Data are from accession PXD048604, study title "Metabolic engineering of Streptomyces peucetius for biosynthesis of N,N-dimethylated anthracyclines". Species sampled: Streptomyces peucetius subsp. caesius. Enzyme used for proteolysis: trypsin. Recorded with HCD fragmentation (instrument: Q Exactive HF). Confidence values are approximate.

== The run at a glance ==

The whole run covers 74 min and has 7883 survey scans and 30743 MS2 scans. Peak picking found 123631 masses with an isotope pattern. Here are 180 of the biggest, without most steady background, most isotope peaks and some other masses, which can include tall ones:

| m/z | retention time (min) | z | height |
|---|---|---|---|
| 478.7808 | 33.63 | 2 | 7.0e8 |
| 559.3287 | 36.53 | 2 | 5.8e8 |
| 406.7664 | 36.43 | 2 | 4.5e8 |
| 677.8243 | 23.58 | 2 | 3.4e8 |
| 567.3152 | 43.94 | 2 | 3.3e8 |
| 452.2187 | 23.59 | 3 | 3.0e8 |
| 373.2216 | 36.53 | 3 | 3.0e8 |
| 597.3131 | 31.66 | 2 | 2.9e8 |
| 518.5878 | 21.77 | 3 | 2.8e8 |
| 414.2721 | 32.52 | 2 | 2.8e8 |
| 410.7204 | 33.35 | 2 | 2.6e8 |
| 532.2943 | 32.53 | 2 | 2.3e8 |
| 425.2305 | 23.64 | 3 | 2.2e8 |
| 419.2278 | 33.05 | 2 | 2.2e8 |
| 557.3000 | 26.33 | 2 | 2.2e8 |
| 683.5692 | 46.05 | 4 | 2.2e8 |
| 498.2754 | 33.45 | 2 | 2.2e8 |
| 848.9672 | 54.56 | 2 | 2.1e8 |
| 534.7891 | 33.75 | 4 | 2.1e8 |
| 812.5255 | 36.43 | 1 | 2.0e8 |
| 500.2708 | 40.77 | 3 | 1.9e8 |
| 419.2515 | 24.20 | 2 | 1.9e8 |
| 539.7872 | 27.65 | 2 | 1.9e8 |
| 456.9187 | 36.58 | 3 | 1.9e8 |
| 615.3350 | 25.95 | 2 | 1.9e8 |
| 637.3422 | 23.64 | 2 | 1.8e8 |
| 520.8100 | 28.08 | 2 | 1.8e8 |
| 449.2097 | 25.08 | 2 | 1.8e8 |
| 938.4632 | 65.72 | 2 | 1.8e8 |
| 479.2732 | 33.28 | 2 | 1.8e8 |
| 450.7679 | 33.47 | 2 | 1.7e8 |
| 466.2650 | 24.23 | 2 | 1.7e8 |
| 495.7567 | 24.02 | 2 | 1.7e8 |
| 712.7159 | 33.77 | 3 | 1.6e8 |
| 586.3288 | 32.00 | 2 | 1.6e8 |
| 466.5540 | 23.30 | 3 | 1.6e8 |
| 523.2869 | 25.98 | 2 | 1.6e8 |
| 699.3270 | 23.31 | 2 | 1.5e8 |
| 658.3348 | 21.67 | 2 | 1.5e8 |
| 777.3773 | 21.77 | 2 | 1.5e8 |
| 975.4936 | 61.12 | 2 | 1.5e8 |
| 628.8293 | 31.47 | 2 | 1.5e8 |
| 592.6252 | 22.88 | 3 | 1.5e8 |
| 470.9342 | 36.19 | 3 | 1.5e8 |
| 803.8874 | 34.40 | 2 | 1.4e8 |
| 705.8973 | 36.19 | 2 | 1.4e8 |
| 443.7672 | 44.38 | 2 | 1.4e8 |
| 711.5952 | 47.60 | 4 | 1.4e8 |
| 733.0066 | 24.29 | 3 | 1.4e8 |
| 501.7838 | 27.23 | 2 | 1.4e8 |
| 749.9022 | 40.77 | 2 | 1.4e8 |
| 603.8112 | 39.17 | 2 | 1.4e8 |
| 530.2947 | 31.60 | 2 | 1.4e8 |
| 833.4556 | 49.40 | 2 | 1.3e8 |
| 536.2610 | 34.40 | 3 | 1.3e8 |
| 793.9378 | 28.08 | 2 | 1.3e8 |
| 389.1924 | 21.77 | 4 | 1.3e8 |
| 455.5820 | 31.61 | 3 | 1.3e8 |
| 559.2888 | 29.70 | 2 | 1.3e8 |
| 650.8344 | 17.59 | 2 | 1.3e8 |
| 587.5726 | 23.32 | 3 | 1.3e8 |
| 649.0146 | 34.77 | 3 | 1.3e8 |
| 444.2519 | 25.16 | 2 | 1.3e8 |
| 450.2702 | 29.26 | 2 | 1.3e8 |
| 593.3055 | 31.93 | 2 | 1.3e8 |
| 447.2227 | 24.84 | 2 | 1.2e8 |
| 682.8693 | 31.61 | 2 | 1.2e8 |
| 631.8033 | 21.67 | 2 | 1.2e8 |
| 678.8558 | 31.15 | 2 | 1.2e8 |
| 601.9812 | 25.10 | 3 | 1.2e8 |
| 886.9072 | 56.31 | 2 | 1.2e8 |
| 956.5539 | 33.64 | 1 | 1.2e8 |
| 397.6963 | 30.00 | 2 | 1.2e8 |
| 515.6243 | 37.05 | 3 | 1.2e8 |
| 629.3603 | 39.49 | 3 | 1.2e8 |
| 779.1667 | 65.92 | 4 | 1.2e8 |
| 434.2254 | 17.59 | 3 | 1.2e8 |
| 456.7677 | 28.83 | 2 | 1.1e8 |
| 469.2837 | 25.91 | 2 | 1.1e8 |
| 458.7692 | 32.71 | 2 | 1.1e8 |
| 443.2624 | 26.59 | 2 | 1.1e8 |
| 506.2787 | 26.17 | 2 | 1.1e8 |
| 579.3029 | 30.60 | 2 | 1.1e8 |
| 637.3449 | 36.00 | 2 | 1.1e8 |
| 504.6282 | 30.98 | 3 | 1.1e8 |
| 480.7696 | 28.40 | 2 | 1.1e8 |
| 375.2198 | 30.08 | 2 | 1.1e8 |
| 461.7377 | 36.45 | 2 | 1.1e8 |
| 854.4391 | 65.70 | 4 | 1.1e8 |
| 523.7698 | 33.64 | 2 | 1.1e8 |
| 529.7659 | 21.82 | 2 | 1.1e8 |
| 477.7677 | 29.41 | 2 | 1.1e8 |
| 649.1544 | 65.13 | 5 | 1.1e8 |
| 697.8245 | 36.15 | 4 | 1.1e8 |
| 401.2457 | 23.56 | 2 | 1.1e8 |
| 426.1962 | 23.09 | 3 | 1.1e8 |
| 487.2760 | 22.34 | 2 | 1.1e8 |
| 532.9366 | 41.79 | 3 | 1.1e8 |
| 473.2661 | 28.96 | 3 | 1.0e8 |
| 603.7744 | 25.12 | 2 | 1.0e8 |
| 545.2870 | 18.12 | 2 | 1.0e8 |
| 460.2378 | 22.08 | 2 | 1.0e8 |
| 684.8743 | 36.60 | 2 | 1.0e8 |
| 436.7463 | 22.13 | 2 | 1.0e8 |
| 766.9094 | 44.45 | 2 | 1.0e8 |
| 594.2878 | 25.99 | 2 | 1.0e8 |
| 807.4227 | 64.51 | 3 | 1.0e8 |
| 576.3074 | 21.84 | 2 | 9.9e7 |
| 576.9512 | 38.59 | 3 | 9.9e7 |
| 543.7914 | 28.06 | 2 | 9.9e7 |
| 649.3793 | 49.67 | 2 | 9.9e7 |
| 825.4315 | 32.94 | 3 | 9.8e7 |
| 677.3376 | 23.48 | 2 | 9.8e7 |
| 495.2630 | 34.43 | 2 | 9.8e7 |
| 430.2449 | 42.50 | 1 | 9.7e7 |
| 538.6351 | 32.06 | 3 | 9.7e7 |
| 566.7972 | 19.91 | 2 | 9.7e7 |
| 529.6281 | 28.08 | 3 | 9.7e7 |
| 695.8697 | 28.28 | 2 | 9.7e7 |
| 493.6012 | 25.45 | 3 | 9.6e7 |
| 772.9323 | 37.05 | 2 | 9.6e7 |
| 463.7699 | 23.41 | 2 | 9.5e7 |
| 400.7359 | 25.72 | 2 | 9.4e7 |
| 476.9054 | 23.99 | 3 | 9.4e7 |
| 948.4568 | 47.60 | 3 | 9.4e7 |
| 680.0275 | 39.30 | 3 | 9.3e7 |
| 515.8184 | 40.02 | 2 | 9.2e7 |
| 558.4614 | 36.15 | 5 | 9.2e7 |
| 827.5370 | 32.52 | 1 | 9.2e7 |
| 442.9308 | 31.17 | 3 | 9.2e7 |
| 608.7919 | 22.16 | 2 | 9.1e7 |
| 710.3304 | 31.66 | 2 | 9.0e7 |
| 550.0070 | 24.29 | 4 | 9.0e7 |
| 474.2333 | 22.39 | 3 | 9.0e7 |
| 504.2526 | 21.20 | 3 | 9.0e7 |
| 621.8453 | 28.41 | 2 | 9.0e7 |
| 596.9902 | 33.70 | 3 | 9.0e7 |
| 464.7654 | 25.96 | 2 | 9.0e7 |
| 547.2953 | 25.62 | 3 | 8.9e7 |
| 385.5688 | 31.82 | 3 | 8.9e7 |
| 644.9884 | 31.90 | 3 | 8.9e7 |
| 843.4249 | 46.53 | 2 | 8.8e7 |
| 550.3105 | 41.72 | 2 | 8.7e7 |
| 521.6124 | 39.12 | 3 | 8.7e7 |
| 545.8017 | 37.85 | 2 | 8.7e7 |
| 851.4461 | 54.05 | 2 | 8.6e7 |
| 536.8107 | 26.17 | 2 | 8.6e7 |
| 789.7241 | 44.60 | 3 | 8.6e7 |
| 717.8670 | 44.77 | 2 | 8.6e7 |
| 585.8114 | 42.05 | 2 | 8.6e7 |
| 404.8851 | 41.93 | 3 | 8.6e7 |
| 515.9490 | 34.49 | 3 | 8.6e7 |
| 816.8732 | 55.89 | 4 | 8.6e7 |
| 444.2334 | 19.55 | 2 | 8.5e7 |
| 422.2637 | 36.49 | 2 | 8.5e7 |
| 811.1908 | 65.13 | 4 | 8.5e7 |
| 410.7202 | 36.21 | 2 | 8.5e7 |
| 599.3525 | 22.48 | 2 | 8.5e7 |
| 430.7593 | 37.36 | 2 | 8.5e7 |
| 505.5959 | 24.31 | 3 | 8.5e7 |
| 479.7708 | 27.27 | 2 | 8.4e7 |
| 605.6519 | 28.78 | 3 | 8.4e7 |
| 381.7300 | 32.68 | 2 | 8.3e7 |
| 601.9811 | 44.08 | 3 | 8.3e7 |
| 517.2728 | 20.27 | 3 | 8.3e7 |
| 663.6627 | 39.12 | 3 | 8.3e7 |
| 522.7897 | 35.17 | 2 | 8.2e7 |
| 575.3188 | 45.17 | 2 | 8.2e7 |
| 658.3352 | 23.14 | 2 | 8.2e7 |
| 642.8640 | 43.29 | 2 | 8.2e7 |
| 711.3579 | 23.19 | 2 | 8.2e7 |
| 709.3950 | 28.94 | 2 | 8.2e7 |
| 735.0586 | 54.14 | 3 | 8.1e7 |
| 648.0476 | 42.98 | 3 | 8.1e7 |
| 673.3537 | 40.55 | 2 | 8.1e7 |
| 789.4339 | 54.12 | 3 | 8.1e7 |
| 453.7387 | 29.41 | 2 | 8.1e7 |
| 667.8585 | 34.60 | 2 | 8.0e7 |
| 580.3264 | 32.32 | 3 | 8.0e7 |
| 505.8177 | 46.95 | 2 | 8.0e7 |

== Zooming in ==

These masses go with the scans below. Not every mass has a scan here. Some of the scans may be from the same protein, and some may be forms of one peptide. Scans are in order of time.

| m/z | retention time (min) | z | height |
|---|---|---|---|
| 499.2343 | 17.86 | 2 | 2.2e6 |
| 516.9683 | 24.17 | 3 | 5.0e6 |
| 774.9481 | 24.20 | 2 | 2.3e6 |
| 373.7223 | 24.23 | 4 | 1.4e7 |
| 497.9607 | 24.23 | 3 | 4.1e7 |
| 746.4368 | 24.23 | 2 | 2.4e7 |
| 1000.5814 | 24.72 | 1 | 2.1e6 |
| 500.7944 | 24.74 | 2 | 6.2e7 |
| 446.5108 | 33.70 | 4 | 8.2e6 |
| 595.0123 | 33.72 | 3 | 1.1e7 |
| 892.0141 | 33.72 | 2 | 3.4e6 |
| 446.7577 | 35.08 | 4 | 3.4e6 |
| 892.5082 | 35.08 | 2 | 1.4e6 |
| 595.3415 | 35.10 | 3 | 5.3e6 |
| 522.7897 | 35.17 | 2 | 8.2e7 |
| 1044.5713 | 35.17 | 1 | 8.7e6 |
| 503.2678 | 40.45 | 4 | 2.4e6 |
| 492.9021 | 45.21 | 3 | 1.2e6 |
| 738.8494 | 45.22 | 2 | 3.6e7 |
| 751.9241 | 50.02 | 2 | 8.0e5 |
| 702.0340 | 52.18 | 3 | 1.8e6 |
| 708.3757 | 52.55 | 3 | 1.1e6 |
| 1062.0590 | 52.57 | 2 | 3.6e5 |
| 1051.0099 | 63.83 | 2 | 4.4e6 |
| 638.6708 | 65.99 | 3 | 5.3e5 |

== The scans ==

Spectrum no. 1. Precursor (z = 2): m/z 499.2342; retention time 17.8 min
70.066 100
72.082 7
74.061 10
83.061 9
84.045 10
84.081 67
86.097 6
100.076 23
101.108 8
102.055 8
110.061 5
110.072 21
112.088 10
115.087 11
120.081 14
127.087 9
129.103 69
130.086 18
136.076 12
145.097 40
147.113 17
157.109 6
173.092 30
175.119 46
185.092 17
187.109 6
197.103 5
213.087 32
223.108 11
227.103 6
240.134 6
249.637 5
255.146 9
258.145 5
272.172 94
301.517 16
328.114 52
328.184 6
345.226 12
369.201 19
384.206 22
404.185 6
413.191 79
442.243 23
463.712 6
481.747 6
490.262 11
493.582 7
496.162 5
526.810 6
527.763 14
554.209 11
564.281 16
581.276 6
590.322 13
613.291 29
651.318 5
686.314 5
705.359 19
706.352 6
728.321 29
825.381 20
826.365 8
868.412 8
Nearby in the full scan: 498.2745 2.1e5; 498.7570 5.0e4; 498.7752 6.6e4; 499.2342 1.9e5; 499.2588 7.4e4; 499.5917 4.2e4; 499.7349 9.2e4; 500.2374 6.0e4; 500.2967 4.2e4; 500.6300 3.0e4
Matched peaks: 175.119 -> y1 +R; 272.172 -> y2 +P; 249.637 -> y4^2+ +PE; 613.291 -> y5 +D; 728.321 -> y6 +D; 825.381 -> y7 +P; 413.191 -> y7^2+; 463.712 -> y8^2+ +T; 173.092 -> b2 +AT; 157.109 -> y1-H2O; 255.146 -> y2-NH3; 404.185 -> y7-H2O^2+; 145.097 -> a2; 185.092 -> int(PD-CO); 213.087 -> int(PD); 227.103 -> int(PE); 328.114 -> int(PDD); 554.209 -> int(PDDPE); 70.066 -> immonium P; 74.061 -> immonium T; 84.045 -> immonium E-H2O; 102.055 -> immonium E; 112.088 -> immonium R-NH3
Ranked matches:
1. ATPDDPEPR, probability 99%

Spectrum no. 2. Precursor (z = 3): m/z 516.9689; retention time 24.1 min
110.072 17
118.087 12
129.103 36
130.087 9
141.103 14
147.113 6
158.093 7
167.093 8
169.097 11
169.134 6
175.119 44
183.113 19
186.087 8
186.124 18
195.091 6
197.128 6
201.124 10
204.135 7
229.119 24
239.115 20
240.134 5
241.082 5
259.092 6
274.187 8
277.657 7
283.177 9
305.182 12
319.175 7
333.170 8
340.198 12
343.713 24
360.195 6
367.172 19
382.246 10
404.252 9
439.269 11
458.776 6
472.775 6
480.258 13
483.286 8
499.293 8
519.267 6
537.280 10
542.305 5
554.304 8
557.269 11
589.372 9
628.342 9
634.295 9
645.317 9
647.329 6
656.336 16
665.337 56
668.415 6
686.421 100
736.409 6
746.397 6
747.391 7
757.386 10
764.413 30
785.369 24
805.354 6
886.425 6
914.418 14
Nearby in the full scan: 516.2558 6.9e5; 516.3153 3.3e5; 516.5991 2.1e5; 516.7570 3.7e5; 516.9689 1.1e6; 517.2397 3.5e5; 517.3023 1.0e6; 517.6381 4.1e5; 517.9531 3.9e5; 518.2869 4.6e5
Matched peaks: none
Ranked matches: unidentified

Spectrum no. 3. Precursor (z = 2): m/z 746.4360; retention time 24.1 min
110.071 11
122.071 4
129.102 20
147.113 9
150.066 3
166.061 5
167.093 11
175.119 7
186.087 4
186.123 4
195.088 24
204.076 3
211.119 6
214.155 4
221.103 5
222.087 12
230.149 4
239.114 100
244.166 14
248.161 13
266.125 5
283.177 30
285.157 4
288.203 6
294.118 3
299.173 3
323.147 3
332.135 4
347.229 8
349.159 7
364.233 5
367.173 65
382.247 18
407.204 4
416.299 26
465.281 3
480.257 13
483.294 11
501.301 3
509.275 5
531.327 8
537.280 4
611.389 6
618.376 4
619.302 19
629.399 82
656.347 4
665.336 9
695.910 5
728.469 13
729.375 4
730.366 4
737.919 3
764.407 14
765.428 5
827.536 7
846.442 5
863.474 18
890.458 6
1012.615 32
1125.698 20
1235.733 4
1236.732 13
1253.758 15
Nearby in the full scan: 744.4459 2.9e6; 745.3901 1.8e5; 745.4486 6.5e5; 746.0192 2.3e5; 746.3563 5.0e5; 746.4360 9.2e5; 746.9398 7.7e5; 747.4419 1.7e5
Matched peaks: 147.113 -> y1 +K; 248.161 -> y2 +T; 347.229 -> y3 +V; 629.399 -> y6 +PGK; 728.469 -> y7 +V; 827.536 -> y8 +V; 1012.615 -> y10 +GQ; 1125.698 -> y11 +I; 1253.758 -> y12 +Q; 695.910 -> y13^2+ +H; 239.114 -> b2 +TH; 367.173 -> b3 +Q; 480.257 -> b4 +I; 537.280 -> b5 +G; 665.336 -> b6 +Q; 764.407 -> b7 +V; 863.474 -> b8 +V; 509.275 -> b10^2+ +PG; 129.102 -> y1-H2O; 230.149 -> y2-H2O; 611.389 -> y6-H2O; 1236.732 -> y12-NH3; 618.376 -> y12-H2O^2+; 221.103 -> b2-H2O; 349.159 -> b3-H2O; 846.442 -> b8-NH3; 211.119 -> a2; 737.919 -> precursor-NH3^2+; 186.087 -> int(GQ); 186.123 -> int(GK); 266.125 -> int(HQ); 283.177 -> int(PGK); 285.157 -> int(GQV); 299.173 -> int(QIG); 382.247 -> int(VPGK); 483.294 -> int(PGKVT); 110.071 -> immonium H
Ranked matches:
1. THQIGQVVPGKVTK, probability 99%

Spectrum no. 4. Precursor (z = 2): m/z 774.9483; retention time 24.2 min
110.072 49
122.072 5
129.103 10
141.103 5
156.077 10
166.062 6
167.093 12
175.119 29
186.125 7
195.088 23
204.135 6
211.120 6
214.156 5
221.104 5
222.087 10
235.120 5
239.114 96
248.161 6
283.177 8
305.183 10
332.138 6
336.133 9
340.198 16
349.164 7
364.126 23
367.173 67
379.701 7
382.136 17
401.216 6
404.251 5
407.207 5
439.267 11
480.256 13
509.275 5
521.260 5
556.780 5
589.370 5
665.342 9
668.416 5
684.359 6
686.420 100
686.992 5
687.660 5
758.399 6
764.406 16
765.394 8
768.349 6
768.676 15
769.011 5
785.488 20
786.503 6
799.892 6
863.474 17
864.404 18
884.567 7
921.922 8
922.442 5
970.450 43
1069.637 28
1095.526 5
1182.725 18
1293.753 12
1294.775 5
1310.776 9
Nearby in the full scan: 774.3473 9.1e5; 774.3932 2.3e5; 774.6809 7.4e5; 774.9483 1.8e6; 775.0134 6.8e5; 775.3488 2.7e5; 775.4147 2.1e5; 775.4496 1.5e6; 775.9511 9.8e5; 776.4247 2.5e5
Matched peaks: none
Ranked matches: unassigned

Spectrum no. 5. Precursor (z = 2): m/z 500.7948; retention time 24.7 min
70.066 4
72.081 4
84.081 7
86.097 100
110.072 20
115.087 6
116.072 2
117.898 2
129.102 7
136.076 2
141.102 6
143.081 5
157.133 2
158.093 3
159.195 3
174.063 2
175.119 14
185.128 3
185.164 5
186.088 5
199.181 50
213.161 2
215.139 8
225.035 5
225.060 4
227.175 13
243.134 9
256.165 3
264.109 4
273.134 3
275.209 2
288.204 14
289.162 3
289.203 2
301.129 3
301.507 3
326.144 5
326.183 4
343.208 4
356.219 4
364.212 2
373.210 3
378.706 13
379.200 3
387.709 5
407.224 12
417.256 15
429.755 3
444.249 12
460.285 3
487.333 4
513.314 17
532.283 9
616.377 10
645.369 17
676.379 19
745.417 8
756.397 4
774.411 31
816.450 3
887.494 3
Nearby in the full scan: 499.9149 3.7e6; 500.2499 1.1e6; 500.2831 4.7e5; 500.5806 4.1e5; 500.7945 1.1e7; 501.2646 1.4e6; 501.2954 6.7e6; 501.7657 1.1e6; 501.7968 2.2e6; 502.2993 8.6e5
Matched peaks: 175.119 -> y1 +R; 289.162 -> y2 +N; 417.256 -> y3 +K; 532.283 -> y4 +D; 645.369 -> y5 +L; 774.411 -> y6 +E; 387.709 -> y6^2+; 887.494 -> y7 +I; 444.249 -> y7^2+; 227.175 -> b2 +II; 356.219 -> b3 +E; 158.093 -> y1-NH3; 756.397 -> y6-H2O; 378.706 -> y6-H2O^2+; 199.181 -> a2; 215.139 -> int(IE-CO); 243.134 -> int(IE); 84.081 -> immonium K-NH3; 86.097 -> immonium L/I
Ranked matches:
1. IIELDKNR, probability 99%

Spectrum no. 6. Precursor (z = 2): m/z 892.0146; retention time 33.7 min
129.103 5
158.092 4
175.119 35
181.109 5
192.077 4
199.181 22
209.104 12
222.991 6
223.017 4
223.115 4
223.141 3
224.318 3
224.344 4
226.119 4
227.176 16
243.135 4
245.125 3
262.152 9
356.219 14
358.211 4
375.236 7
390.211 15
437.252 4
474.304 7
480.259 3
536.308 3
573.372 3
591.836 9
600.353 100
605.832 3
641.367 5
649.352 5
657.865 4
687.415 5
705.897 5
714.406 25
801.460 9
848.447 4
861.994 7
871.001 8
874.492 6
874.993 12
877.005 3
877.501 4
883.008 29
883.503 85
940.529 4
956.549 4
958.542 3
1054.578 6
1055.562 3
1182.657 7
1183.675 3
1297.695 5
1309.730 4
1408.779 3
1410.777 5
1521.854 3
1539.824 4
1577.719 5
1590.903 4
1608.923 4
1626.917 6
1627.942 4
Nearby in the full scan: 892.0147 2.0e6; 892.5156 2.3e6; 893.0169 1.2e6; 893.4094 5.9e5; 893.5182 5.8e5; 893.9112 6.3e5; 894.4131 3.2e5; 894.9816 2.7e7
Relative to scan 5, the neutral mass is about 782.44 Da heavier. Recurring here: scan 5's b2, b3 and y1.
Matched peaks: 175.119 -> y1 +R; 262.152 -> y2 +S; 375.236 -> y3 +L; 474.304 -> y4 +V; 573.372 -> y5 +V; 687.415 -> y6 +N; 801.460 -> y7 +N; 536.308 -> y9^2+ +NR; 600.353 -> y10^2+ +K; 657.865 -> y11^2+ +D; 714.406 -> y12^2+ +L; 227.176 -> b2 +II; 356.219 -> b3 +E; 605.832 -> b10^2+; 1309.730 -> b11 +V; 1608.923 -> b14 +VLS; 158.092 -> y1-NH3; 245.125 -> y2-NH3; 358.211 -> y3-NH3; 940.529 -> y8-NH3; 1054.578 -> y9-NH3; 591.836 -> y10-NH3^2+; 1297.695 -> y11-NH3; 649.352 -> y11-NH3^2+; 1410.777 -> y12-NH3; 705.897 -> y12-NH3^2+; 1539.824 -> y13-NH3; 1590.903 -> b14-H2O; 199.181 -> a2; 883.008 -> precursor-H2O^2+; 883.503 -> precursor-NH3^2+; 243.135 -> int(IE)
Ranked matches:
1. IIELDKNRNNVVLSR, probability 99%

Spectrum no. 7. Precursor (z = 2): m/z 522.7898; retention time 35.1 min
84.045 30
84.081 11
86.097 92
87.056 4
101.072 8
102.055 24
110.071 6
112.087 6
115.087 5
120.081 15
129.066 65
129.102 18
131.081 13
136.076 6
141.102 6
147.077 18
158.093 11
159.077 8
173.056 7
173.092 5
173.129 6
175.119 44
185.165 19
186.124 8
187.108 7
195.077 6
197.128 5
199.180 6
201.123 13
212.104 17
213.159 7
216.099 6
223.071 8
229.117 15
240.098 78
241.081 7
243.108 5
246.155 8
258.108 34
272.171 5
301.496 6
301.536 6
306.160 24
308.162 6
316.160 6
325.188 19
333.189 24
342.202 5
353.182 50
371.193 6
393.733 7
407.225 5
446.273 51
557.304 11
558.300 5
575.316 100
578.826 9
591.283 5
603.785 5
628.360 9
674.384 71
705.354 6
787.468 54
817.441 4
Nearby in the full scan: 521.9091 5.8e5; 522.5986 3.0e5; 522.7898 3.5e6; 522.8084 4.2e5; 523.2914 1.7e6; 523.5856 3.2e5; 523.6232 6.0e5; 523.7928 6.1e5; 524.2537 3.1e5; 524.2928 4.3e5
Matched peaks: 175.119 -> y1 +R; 246.155 -> y2 +A; 333.189 -> y3 +S; 446.273 -> y4 +L; 575.316 -> y5 +E; 674.384 -> y6 +V; 787.468 -> y7 +L; 258.108 -> b2 +EQ; 371.193 -> b3 +L; 158.093 -> y1-NH3; 316.160 -> y3-NH3; 557.304 -> y5-H2O; 240.098 -> b2-H2O; 241.081 -> b2-NH3; 353.182 -> b3-H2O; 102.055 -> a1; 131.081 -> int(SA-CO); 159.077 -> int(SA); 173.129 -> int(LS-CO); 185.165 -> int(LV-CO); 201.123 -> int(LS); 213.159 -> int(LV); 229.117 -> int(VE); 342.202 -> int(LVE); 84.045 -> immonium E-H2O; 86.097 -> immonium L/I; 101.072 -> immonium Q; 112.087 -> immonium R-NH3
Ranked matches:
1. EQLVELSAR, probability 85%
2. EQLVEISAR, probability 15%
The I/L forms fit the peaks equally well.

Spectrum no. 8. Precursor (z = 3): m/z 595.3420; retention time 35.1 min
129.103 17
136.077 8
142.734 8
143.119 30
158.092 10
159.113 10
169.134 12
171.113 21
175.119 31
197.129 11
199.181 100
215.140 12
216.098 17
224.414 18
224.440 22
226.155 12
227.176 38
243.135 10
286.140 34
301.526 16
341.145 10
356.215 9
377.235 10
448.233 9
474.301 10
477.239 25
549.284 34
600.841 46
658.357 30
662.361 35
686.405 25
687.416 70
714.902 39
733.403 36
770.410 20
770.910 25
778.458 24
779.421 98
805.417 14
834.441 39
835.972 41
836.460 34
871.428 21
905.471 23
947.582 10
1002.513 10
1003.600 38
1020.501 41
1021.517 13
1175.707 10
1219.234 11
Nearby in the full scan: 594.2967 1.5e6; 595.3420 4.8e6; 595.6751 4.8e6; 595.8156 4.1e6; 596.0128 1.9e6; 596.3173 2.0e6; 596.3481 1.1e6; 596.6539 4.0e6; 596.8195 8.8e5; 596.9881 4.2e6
Compared with scan 6, this peptide measures about 0.99 Da heavier. Shared peaks include that scan's b2, b3, y1, y4 and y6. Shifted by that mass, divided by the ion's charge: scan 6's y10^2+ to 600.841, y11^2+ to 658.357, y12^2+ to 714.902.
Matched peaks: 175.119 -> y1 +R; 474.301 -> y4 +VLS; 687.416 -> y6 +NV; 600.841 -> y10^2+; 658.357 -> y11^2+ +D; 714.902 -> y12^2+ +L; 779.421 -> y13^2+ +E; 835.972 -> y14^2+ +I; 227.176 -> b2 +II; 356.215 -> b3 +E; 158.092 -> y1-NH3; 770.410 -> y13-H2O^2+; 770.910 -> y13-NH3^2+; 199.181 -> a2; 215.140 -> int(IE-CO); 243.135 -> int(IE)
Ranked matches:
1. IIELDKNRN[Deamidated]NVVLSR, probability 85%
2. IIELDKN[Deamidated]RNNVVLSR, probability 10%
Localization is not certain.

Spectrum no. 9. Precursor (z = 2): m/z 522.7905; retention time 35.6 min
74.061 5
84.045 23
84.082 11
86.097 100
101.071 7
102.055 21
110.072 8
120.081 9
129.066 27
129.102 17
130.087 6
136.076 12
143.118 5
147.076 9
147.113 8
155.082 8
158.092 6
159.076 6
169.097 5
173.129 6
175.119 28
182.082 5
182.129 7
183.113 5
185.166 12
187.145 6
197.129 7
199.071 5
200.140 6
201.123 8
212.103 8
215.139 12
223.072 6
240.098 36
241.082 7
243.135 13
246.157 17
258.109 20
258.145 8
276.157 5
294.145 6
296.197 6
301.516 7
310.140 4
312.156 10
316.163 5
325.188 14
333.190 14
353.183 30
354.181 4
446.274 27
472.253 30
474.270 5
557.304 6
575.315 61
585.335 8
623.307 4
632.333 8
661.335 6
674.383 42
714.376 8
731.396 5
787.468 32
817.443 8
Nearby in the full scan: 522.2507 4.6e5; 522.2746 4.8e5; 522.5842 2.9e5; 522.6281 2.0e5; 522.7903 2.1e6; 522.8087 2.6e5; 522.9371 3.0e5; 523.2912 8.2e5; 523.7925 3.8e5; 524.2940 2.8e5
The same precursor as scan 7. Shared peaks include that scan's b2, y1, y2, y3, y4, y5, y6 and y7.
Matched peaks: 175.119 -> y1 +R; 246.157 -> y2 +A; 333.190 -> y3 +S; 446.274 -> y4 +L; 575.315 -> y5 +E; 674.383 -> y6 +V; 787.468 -> y7 +L; 258.109 -> b2 +EQ; 158.092 -> y1-NH3; 316.163 -> y3-NH3; 557.304 -> y5-H2O; 240.098 -> b2-H2O; 241.082 -> b2-NH3; 353.183 -> b3-H2O; 102.055 -> a1; 159.076 -> int(SA); 173.129 -> int(LS-CO); 183.113 -> int(LS-H2O); 201.123 -> int(LS); 215.139 -> int(EL-CO); 243.135 -> int(EL); 84.045 -> immonium E-H2O; 86.097 -> immonium L/I; 101.071 -> immonium Q
Ranked matches:
1. EQLVELSAR, probability 85%
2. EQLVEISAR, probability 15%
The I/L forms fit the peaks equally well.

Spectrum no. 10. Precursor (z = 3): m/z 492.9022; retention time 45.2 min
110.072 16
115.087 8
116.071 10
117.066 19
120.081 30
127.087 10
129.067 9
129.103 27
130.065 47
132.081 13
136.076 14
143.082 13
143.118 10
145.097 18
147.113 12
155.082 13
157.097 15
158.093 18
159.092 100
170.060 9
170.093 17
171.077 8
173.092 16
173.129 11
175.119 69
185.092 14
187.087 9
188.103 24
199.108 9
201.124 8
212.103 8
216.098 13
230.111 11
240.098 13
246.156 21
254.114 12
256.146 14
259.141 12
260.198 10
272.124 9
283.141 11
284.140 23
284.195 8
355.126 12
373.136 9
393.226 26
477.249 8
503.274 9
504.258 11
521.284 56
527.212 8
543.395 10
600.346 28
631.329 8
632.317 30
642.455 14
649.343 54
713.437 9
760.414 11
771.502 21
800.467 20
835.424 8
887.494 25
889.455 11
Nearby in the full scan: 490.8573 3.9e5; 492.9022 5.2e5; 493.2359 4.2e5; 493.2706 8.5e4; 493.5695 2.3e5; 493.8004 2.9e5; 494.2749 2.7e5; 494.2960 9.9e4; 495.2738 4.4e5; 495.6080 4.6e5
Matched peaks: 175.119 -> y1 +R; 246.156 -> y2 +A; 393.226 -> y3 +F; 521.284 -> y4 +Q; 649.343 -> y5 +Q; 835.424 -> y6 +W; 173.092 -> b2 +AT; 158.093 -> y1-NH3; 503.274 -> y4-H2O; 504.258 -> y4-NH3; 632.317 -> y5-NH3; 155.082 -> b2-H2O; 283.141 -> b3-H2O; 527.212 -> b5-H2O; 145.097 -> a2; 256.146 -> int(PW-CO); 284.140 -> int(PW); 355.126 -> int(QED-H2O); 373.136 -> int(QED); 120.081 -> immonium F; 159.092 -> immonium W
Ranked matches:
1. ATQEDPWQQFAR, probability 99%

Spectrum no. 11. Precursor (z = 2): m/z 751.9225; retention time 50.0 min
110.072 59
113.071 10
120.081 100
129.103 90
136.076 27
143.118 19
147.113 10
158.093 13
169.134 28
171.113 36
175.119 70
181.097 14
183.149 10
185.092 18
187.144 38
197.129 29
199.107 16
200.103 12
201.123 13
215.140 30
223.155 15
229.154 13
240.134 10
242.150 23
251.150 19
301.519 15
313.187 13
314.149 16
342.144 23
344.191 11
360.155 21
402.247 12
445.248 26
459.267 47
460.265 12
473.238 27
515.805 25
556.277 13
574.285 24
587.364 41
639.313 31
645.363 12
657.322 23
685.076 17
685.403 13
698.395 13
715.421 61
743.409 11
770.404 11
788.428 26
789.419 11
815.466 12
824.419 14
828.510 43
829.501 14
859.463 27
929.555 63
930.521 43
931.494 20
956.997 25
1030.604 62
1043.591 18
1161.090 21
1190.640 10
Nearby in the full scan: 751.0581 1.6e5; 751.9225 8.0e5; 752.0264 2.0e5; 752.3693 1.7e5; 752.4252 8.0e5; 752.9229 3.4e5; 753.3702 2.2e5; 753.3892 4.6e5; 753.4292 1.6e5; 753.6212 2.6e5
Matched peaks: 175.119 -> y1 +R; 402.247 -> y3 +QV; 459.267 -> y4 +G; 587.364 -> y5 +K; 715.421 -> y6 +Q; 828.510 -> y7 +L; 929.555 -> y8 +T; 1030.604 -> y9 +T; 515.805 -> y9^2+; 360.155 -> b3 +[Gln->pyro-Glu]-QTF; 473.238 -> b4 +L; 574.285 -> b5 +T; 788.428 -> b7 +TL; 158.093 -> y1-NH3; 698.395 -> y6-NH3; 342.144 -> b3-H2O; 556.277 -> b5-H2O; 657.322 -> b6-H2O; 770.404 -> b7-H2O; 185.092 -> a2; 445.248 -> a4; 743.409 -> precursor-NH3^2+; 187.144 -> int(LT-CO); 197.129 -> int(LT-H2O); 215.140 -> int(LT); 242.150 -> int(LQ); 120.081 -> immonium F
Ranked matches:
1. [Gln->pyro-Glu]-QTFLTTLQKGQVR, probability 99%

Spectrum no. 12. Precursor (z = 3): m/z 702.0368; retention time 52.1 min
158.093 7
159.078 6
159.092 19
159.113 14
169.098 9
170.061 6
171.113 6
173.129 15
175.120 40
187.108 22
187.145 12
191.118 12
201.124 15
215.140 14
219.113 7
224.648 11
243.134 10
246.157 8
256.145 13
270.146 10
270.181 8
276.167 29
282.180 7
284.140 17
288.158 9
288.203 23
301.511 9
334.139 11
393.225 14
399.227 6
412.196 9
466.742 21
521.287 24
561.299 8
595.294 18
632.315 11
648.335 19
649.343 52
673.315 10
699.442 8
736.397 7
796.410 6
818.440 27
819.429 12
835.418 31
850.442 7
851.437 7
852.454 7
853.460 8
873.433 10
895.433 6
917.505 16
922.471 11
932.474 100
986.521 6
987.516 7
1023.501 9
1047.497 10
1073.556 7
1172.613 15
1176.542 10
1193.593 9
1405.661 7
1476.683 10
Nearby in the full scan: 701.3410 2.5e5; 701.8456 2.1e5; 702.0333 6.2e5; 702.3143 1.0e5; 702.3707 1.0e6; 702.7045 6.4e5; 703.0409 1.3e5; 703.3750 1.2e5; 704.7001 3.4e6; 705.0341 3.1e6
Compared with scan 10, this peptide measures about 627.40 Da heavier. Recurring here: that scan's y1, y2, y3, y4, y5 and y6.
Matched peaks: 175.120 -> y1 +R; 246.157 -> y2 +A; 393.225 -> y3 +F; 521.287 -> y4 +Q; 649.343 -> y5 +Q; 835.418 -> y6 +W; 932.474 -> y7 +P; 466.742 -> y7^2+; 1047.497 -> y8 +D; 1176.542 -> y9 +E; 1405.661 -> y11 +TQ; 1476.683 -> y12 +A; 187.108 -> b2 +VS; 699.442 -> b7; 1172.613 -> b11; 158.093 -> y1-NH3; 632.315 -> y5-NH3; 850.442 -> y14-H2O^2+; 169.098 -> b2-H2O; 282.180 -> b3-H2O; 159.113 -> a2; 173.129 -> int(SL-CO); 191.118 -> int(FA-CO); 201.124 -> int(SL); 219.113 -> int(FA); 256.145 -> int(PW-CO); 270.146 -> int(SLS-H2O); 284.140 -> int(PW); 288.158 -> int(SLS); 412.196 -> int(PWQ); 159.092 -> immonium W
Ranked matches:
1. VSLSLKATQEDPWQQFAR, probability 99%

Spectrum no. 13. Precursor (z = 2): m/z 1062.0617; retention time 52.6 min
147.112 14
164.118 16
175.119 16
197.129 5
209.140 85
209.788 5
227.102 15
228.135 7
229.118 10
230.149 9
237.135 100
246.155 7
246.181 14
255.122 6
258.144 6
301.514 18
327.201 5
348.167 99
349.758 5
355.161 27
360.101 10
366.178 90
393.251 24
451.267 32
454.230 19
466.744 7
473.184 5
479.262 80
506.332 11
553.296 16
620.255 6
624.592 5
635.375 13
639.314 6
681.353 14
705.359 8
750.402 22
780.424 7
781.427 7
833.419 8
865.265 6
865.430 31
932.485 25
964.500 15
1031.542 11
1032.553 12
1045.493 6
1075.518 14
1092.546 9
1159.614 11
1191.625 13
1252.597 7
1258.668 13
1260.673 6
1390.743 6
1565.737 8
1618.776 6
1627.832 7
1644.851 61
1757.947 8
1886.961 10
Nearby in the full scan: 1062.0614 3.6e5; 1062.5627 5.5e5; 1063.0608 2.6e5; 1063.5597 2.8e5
Matched peaks: 147.112 -> y1 +K; 246.181 -> y2 +V; 393.251 -> y3 +F; 506.332 -> y4 +I; 635.375 -> y5 +E; 750.402 -> y6 +D; 865.430 -> y7 +N[Deamidated]; 964.500 -> y8 +V; 1092.546 -> y9 +Q; 1191.625 -> y10 +V; 1644.851 -> y14; 1757.947 -> y15 +I; 1886.961 -> y16 +E; 237.135 -> b2 +HV; 366.178 -> b3 +E; 479.262 -> b4 +I; 705.359 -> b6 +PE; 833.419 -> b7 +Q; 932.485 -> b8 +V; 1031.542 -> b9 +V; 1159.614 -> b10 +Q; 1258.668 -> b11 +V; 1075.518 -> y9-NH3; 1627.832 -> y14-NH3; 348.167 -> b3-H2O; 209.140 -> a2; 451.267 -> a4; 227.102 -> int(PE); 228.135 -> int(QV); 229.118 -> int(VE); 327.201 -> int(QVV); 355.161 -> int(PEQ); 360.101 -> int(N[Deamidated]DE); 454.230 -> int(PEQV); 473.184 -> int(N[Deamidated]DEI); 553.296 -> int(PEQVV); 681.353 -> int(PEQVVQ); 1032.553 -> b9 isotope
Ranked matches:
1. HVEIPEQVVQVN[Deamidated]DEIFVK, probability 99%

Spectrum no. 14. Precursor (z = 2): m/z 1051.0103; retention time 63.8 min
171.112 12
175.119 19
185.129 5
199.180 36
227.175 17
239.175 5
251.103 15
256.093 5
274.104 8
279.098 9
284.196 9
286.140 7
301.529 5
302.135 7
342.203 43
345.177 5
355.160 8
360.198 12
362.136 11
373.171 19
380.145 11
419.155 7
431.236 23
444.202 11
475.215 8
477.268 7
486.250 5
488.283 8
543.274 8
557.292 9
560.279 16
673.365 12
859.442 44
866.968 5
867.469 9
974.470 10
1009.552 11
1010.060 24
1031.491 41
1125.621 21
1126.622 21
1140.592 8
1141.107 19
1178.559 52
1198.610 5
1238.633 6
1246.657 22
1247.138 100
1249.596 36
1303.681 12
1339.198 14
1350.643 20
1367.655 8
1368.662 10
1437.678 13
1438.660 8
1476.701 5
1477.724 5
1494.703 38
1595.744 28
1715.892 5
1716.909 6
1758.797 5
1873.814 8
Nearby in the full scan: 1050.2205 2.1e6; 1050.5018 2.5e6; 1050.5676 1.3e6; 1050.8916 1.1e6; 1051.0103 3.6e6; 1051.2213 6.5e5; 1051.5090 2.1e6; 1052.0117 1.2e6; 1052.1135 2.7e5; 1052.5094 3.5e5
Matched peaks: none
Ranked matches: none found

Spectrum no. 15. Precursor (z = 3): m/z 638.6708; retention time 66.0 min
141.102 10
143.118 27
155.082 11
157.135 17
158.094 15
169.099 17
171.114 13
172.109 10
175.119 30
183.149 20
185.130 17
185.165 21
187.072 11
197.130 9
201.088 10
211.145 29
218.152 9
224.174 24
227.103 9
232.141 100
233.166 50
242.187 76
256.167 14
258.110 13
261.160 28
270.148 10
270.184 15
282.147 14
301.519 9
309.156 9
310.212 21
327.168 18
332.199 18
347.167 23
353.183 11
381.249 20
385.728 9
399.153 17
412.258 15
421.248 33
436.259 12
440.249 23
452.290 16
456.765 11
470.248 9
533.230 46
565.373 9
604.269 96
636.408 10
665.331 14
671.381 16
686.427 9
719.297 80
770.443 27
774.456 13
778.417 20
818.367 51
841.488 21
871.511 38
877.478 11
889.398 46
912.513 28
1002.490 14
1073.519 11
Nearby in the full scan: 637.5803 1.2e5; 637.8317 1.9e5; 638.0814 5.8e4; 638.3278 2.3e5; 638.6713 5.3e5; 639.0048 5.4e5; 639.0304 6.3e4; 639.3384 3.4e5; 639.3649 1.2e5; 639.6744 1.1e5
Matched peaks: 175.119 -> y1 +R; 232.141 -> y2 +G; 347.167 -> y3 +D; 533.230 -> y5 +GE; 604.269 -> y6 +A; 719.297 -> y7 +D; 818.367 -> y8 +V; 889.398 -> y9 +A; 1002.490 -> y10 +L; 1073.519 -> y11 +A; 261.160 -> b2 +FL; 332.199 -> b3 +A; 671.381 -> b6 +EPL; 770.443 -> b7 +V; 841.488 -> b8 +A; 912.513 -> b9 +A; 158.094 -> y1-NH3; 258.110 -> y5-H2O^2+; 233.166 -> a2; 143.118 -> int(VA-CO); 157.135 -> int(LA-CO); 171.114 -> int(VA); 183.149 -> int(PL-CO); 185.130 -> int(LA); 187.072 -> int(DA); 201.088 -> int(AE); 211.145 -> int(PL); 227.103 -> int(EP); 256.167 -> int(AAL); 310.212 -> int(PLV); 381.249 -> int(PLVA); 452.290 -> int(PLVAA); 565.373 -> int(PLVAAL)
Ranked matches:
1. FLAEPLVAALAVDAGEDGR, probability 99%

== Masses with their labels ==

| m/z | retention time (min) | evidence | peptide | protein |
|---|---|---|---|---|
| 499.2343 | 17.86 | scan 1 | ATPDDPEPR | - |
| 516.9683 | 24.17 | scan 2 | unknown | - |
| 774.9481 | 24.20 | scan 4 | unknown | - |
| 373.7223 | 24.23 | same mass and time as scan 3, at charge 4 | THQIGQVVPGKVTK | rpsA |
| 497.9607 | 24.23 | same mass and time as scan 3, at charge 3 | THQIGQVVPGKVTK | rpsA |
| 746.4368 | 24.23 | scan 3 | THQIGQVVPGKVTK | rpsA |
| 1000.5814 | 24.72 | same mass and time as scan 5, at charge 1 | IIELDKNR | rpsA |
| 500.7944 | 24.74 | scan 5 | IIELDKNR | rpsA |
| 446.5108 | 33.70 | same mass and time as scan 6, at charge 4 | IIELDKNRNNVVLSR | rpsA |
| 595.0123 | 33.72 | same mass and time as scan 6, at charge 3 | IIELDKNRNNVVLSR | rpsA |
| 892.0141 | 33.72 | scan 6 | IIELDKNRNNVVLSR | rpsA |
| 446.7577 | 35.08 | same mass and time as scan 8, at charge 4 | IIELDKNRN[Deamidated]NVVLSR (site uncertain) | rpsA |
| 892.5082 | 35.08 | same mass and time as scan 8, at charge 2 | IIELDKNRN[Deamidated]NVVLSR (site uncertain) | rpsA |
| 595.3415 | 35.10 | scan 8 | IIELDKNRN[Deamidated]NVVLSR (site uncertain) | rpsA |
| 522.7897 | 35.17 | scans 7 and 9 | EQLVELSAR | Pyridoxamine 5'-phosphate oxidase family protein (A0ABY6I0M8) |
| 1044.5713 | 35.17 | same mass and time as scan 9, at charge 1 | EQLVELSAR | Pyridoxamine 5'-phosphate oxidase family protein (A0ABY6I0M8) |
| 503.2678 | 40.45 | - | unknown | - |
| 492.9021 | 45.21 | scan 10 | ATQEDPWQQFAR | rpsA |
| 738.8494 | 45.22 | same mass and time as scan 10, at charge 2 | ATQEDPWQQFAR | rpsA |
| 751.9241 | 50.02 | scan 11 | [Gln->pyro-Glu]-QTFLTTLQKGQVR | rpsA |
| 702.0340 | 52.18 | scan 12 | VSLSLKATQEDPWQQFAR | rpsA |
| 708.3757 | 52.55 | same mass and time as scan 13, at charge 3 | HVEIPEQVVQVN[Deamidated]DEIFVK | rpsA |
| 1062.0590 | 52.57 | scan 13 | HVEIPEQVVQVN[Deamidated]DEIFVK | rpsA |
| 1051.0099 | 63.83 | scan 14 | unknown | - |
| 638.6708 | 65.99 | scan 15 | FLAEPLVAALAVDAGEDGR | Pyridoxamine 5'-phosphate oxidase family protein (A0ABY6I0M8) |

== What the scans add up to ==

- Scans 3, 5, 6, 8, 10, 11, 12 and 13: 7 peptides of 30S ribosomal protein S1 (rpsA, A0ABY6I3I2). These scans cover residues 176-190, 203-215, 275-306 and 333-350 of its 500 residues.
- Scans 7, 9 and 15: 2 peptides of Pyridoxamine 5'-phosphate oxidase family protein (OGH68_02865, A0ABY6I0M8). These scans cover residues 11-29 and 95-103 of its 142 residues.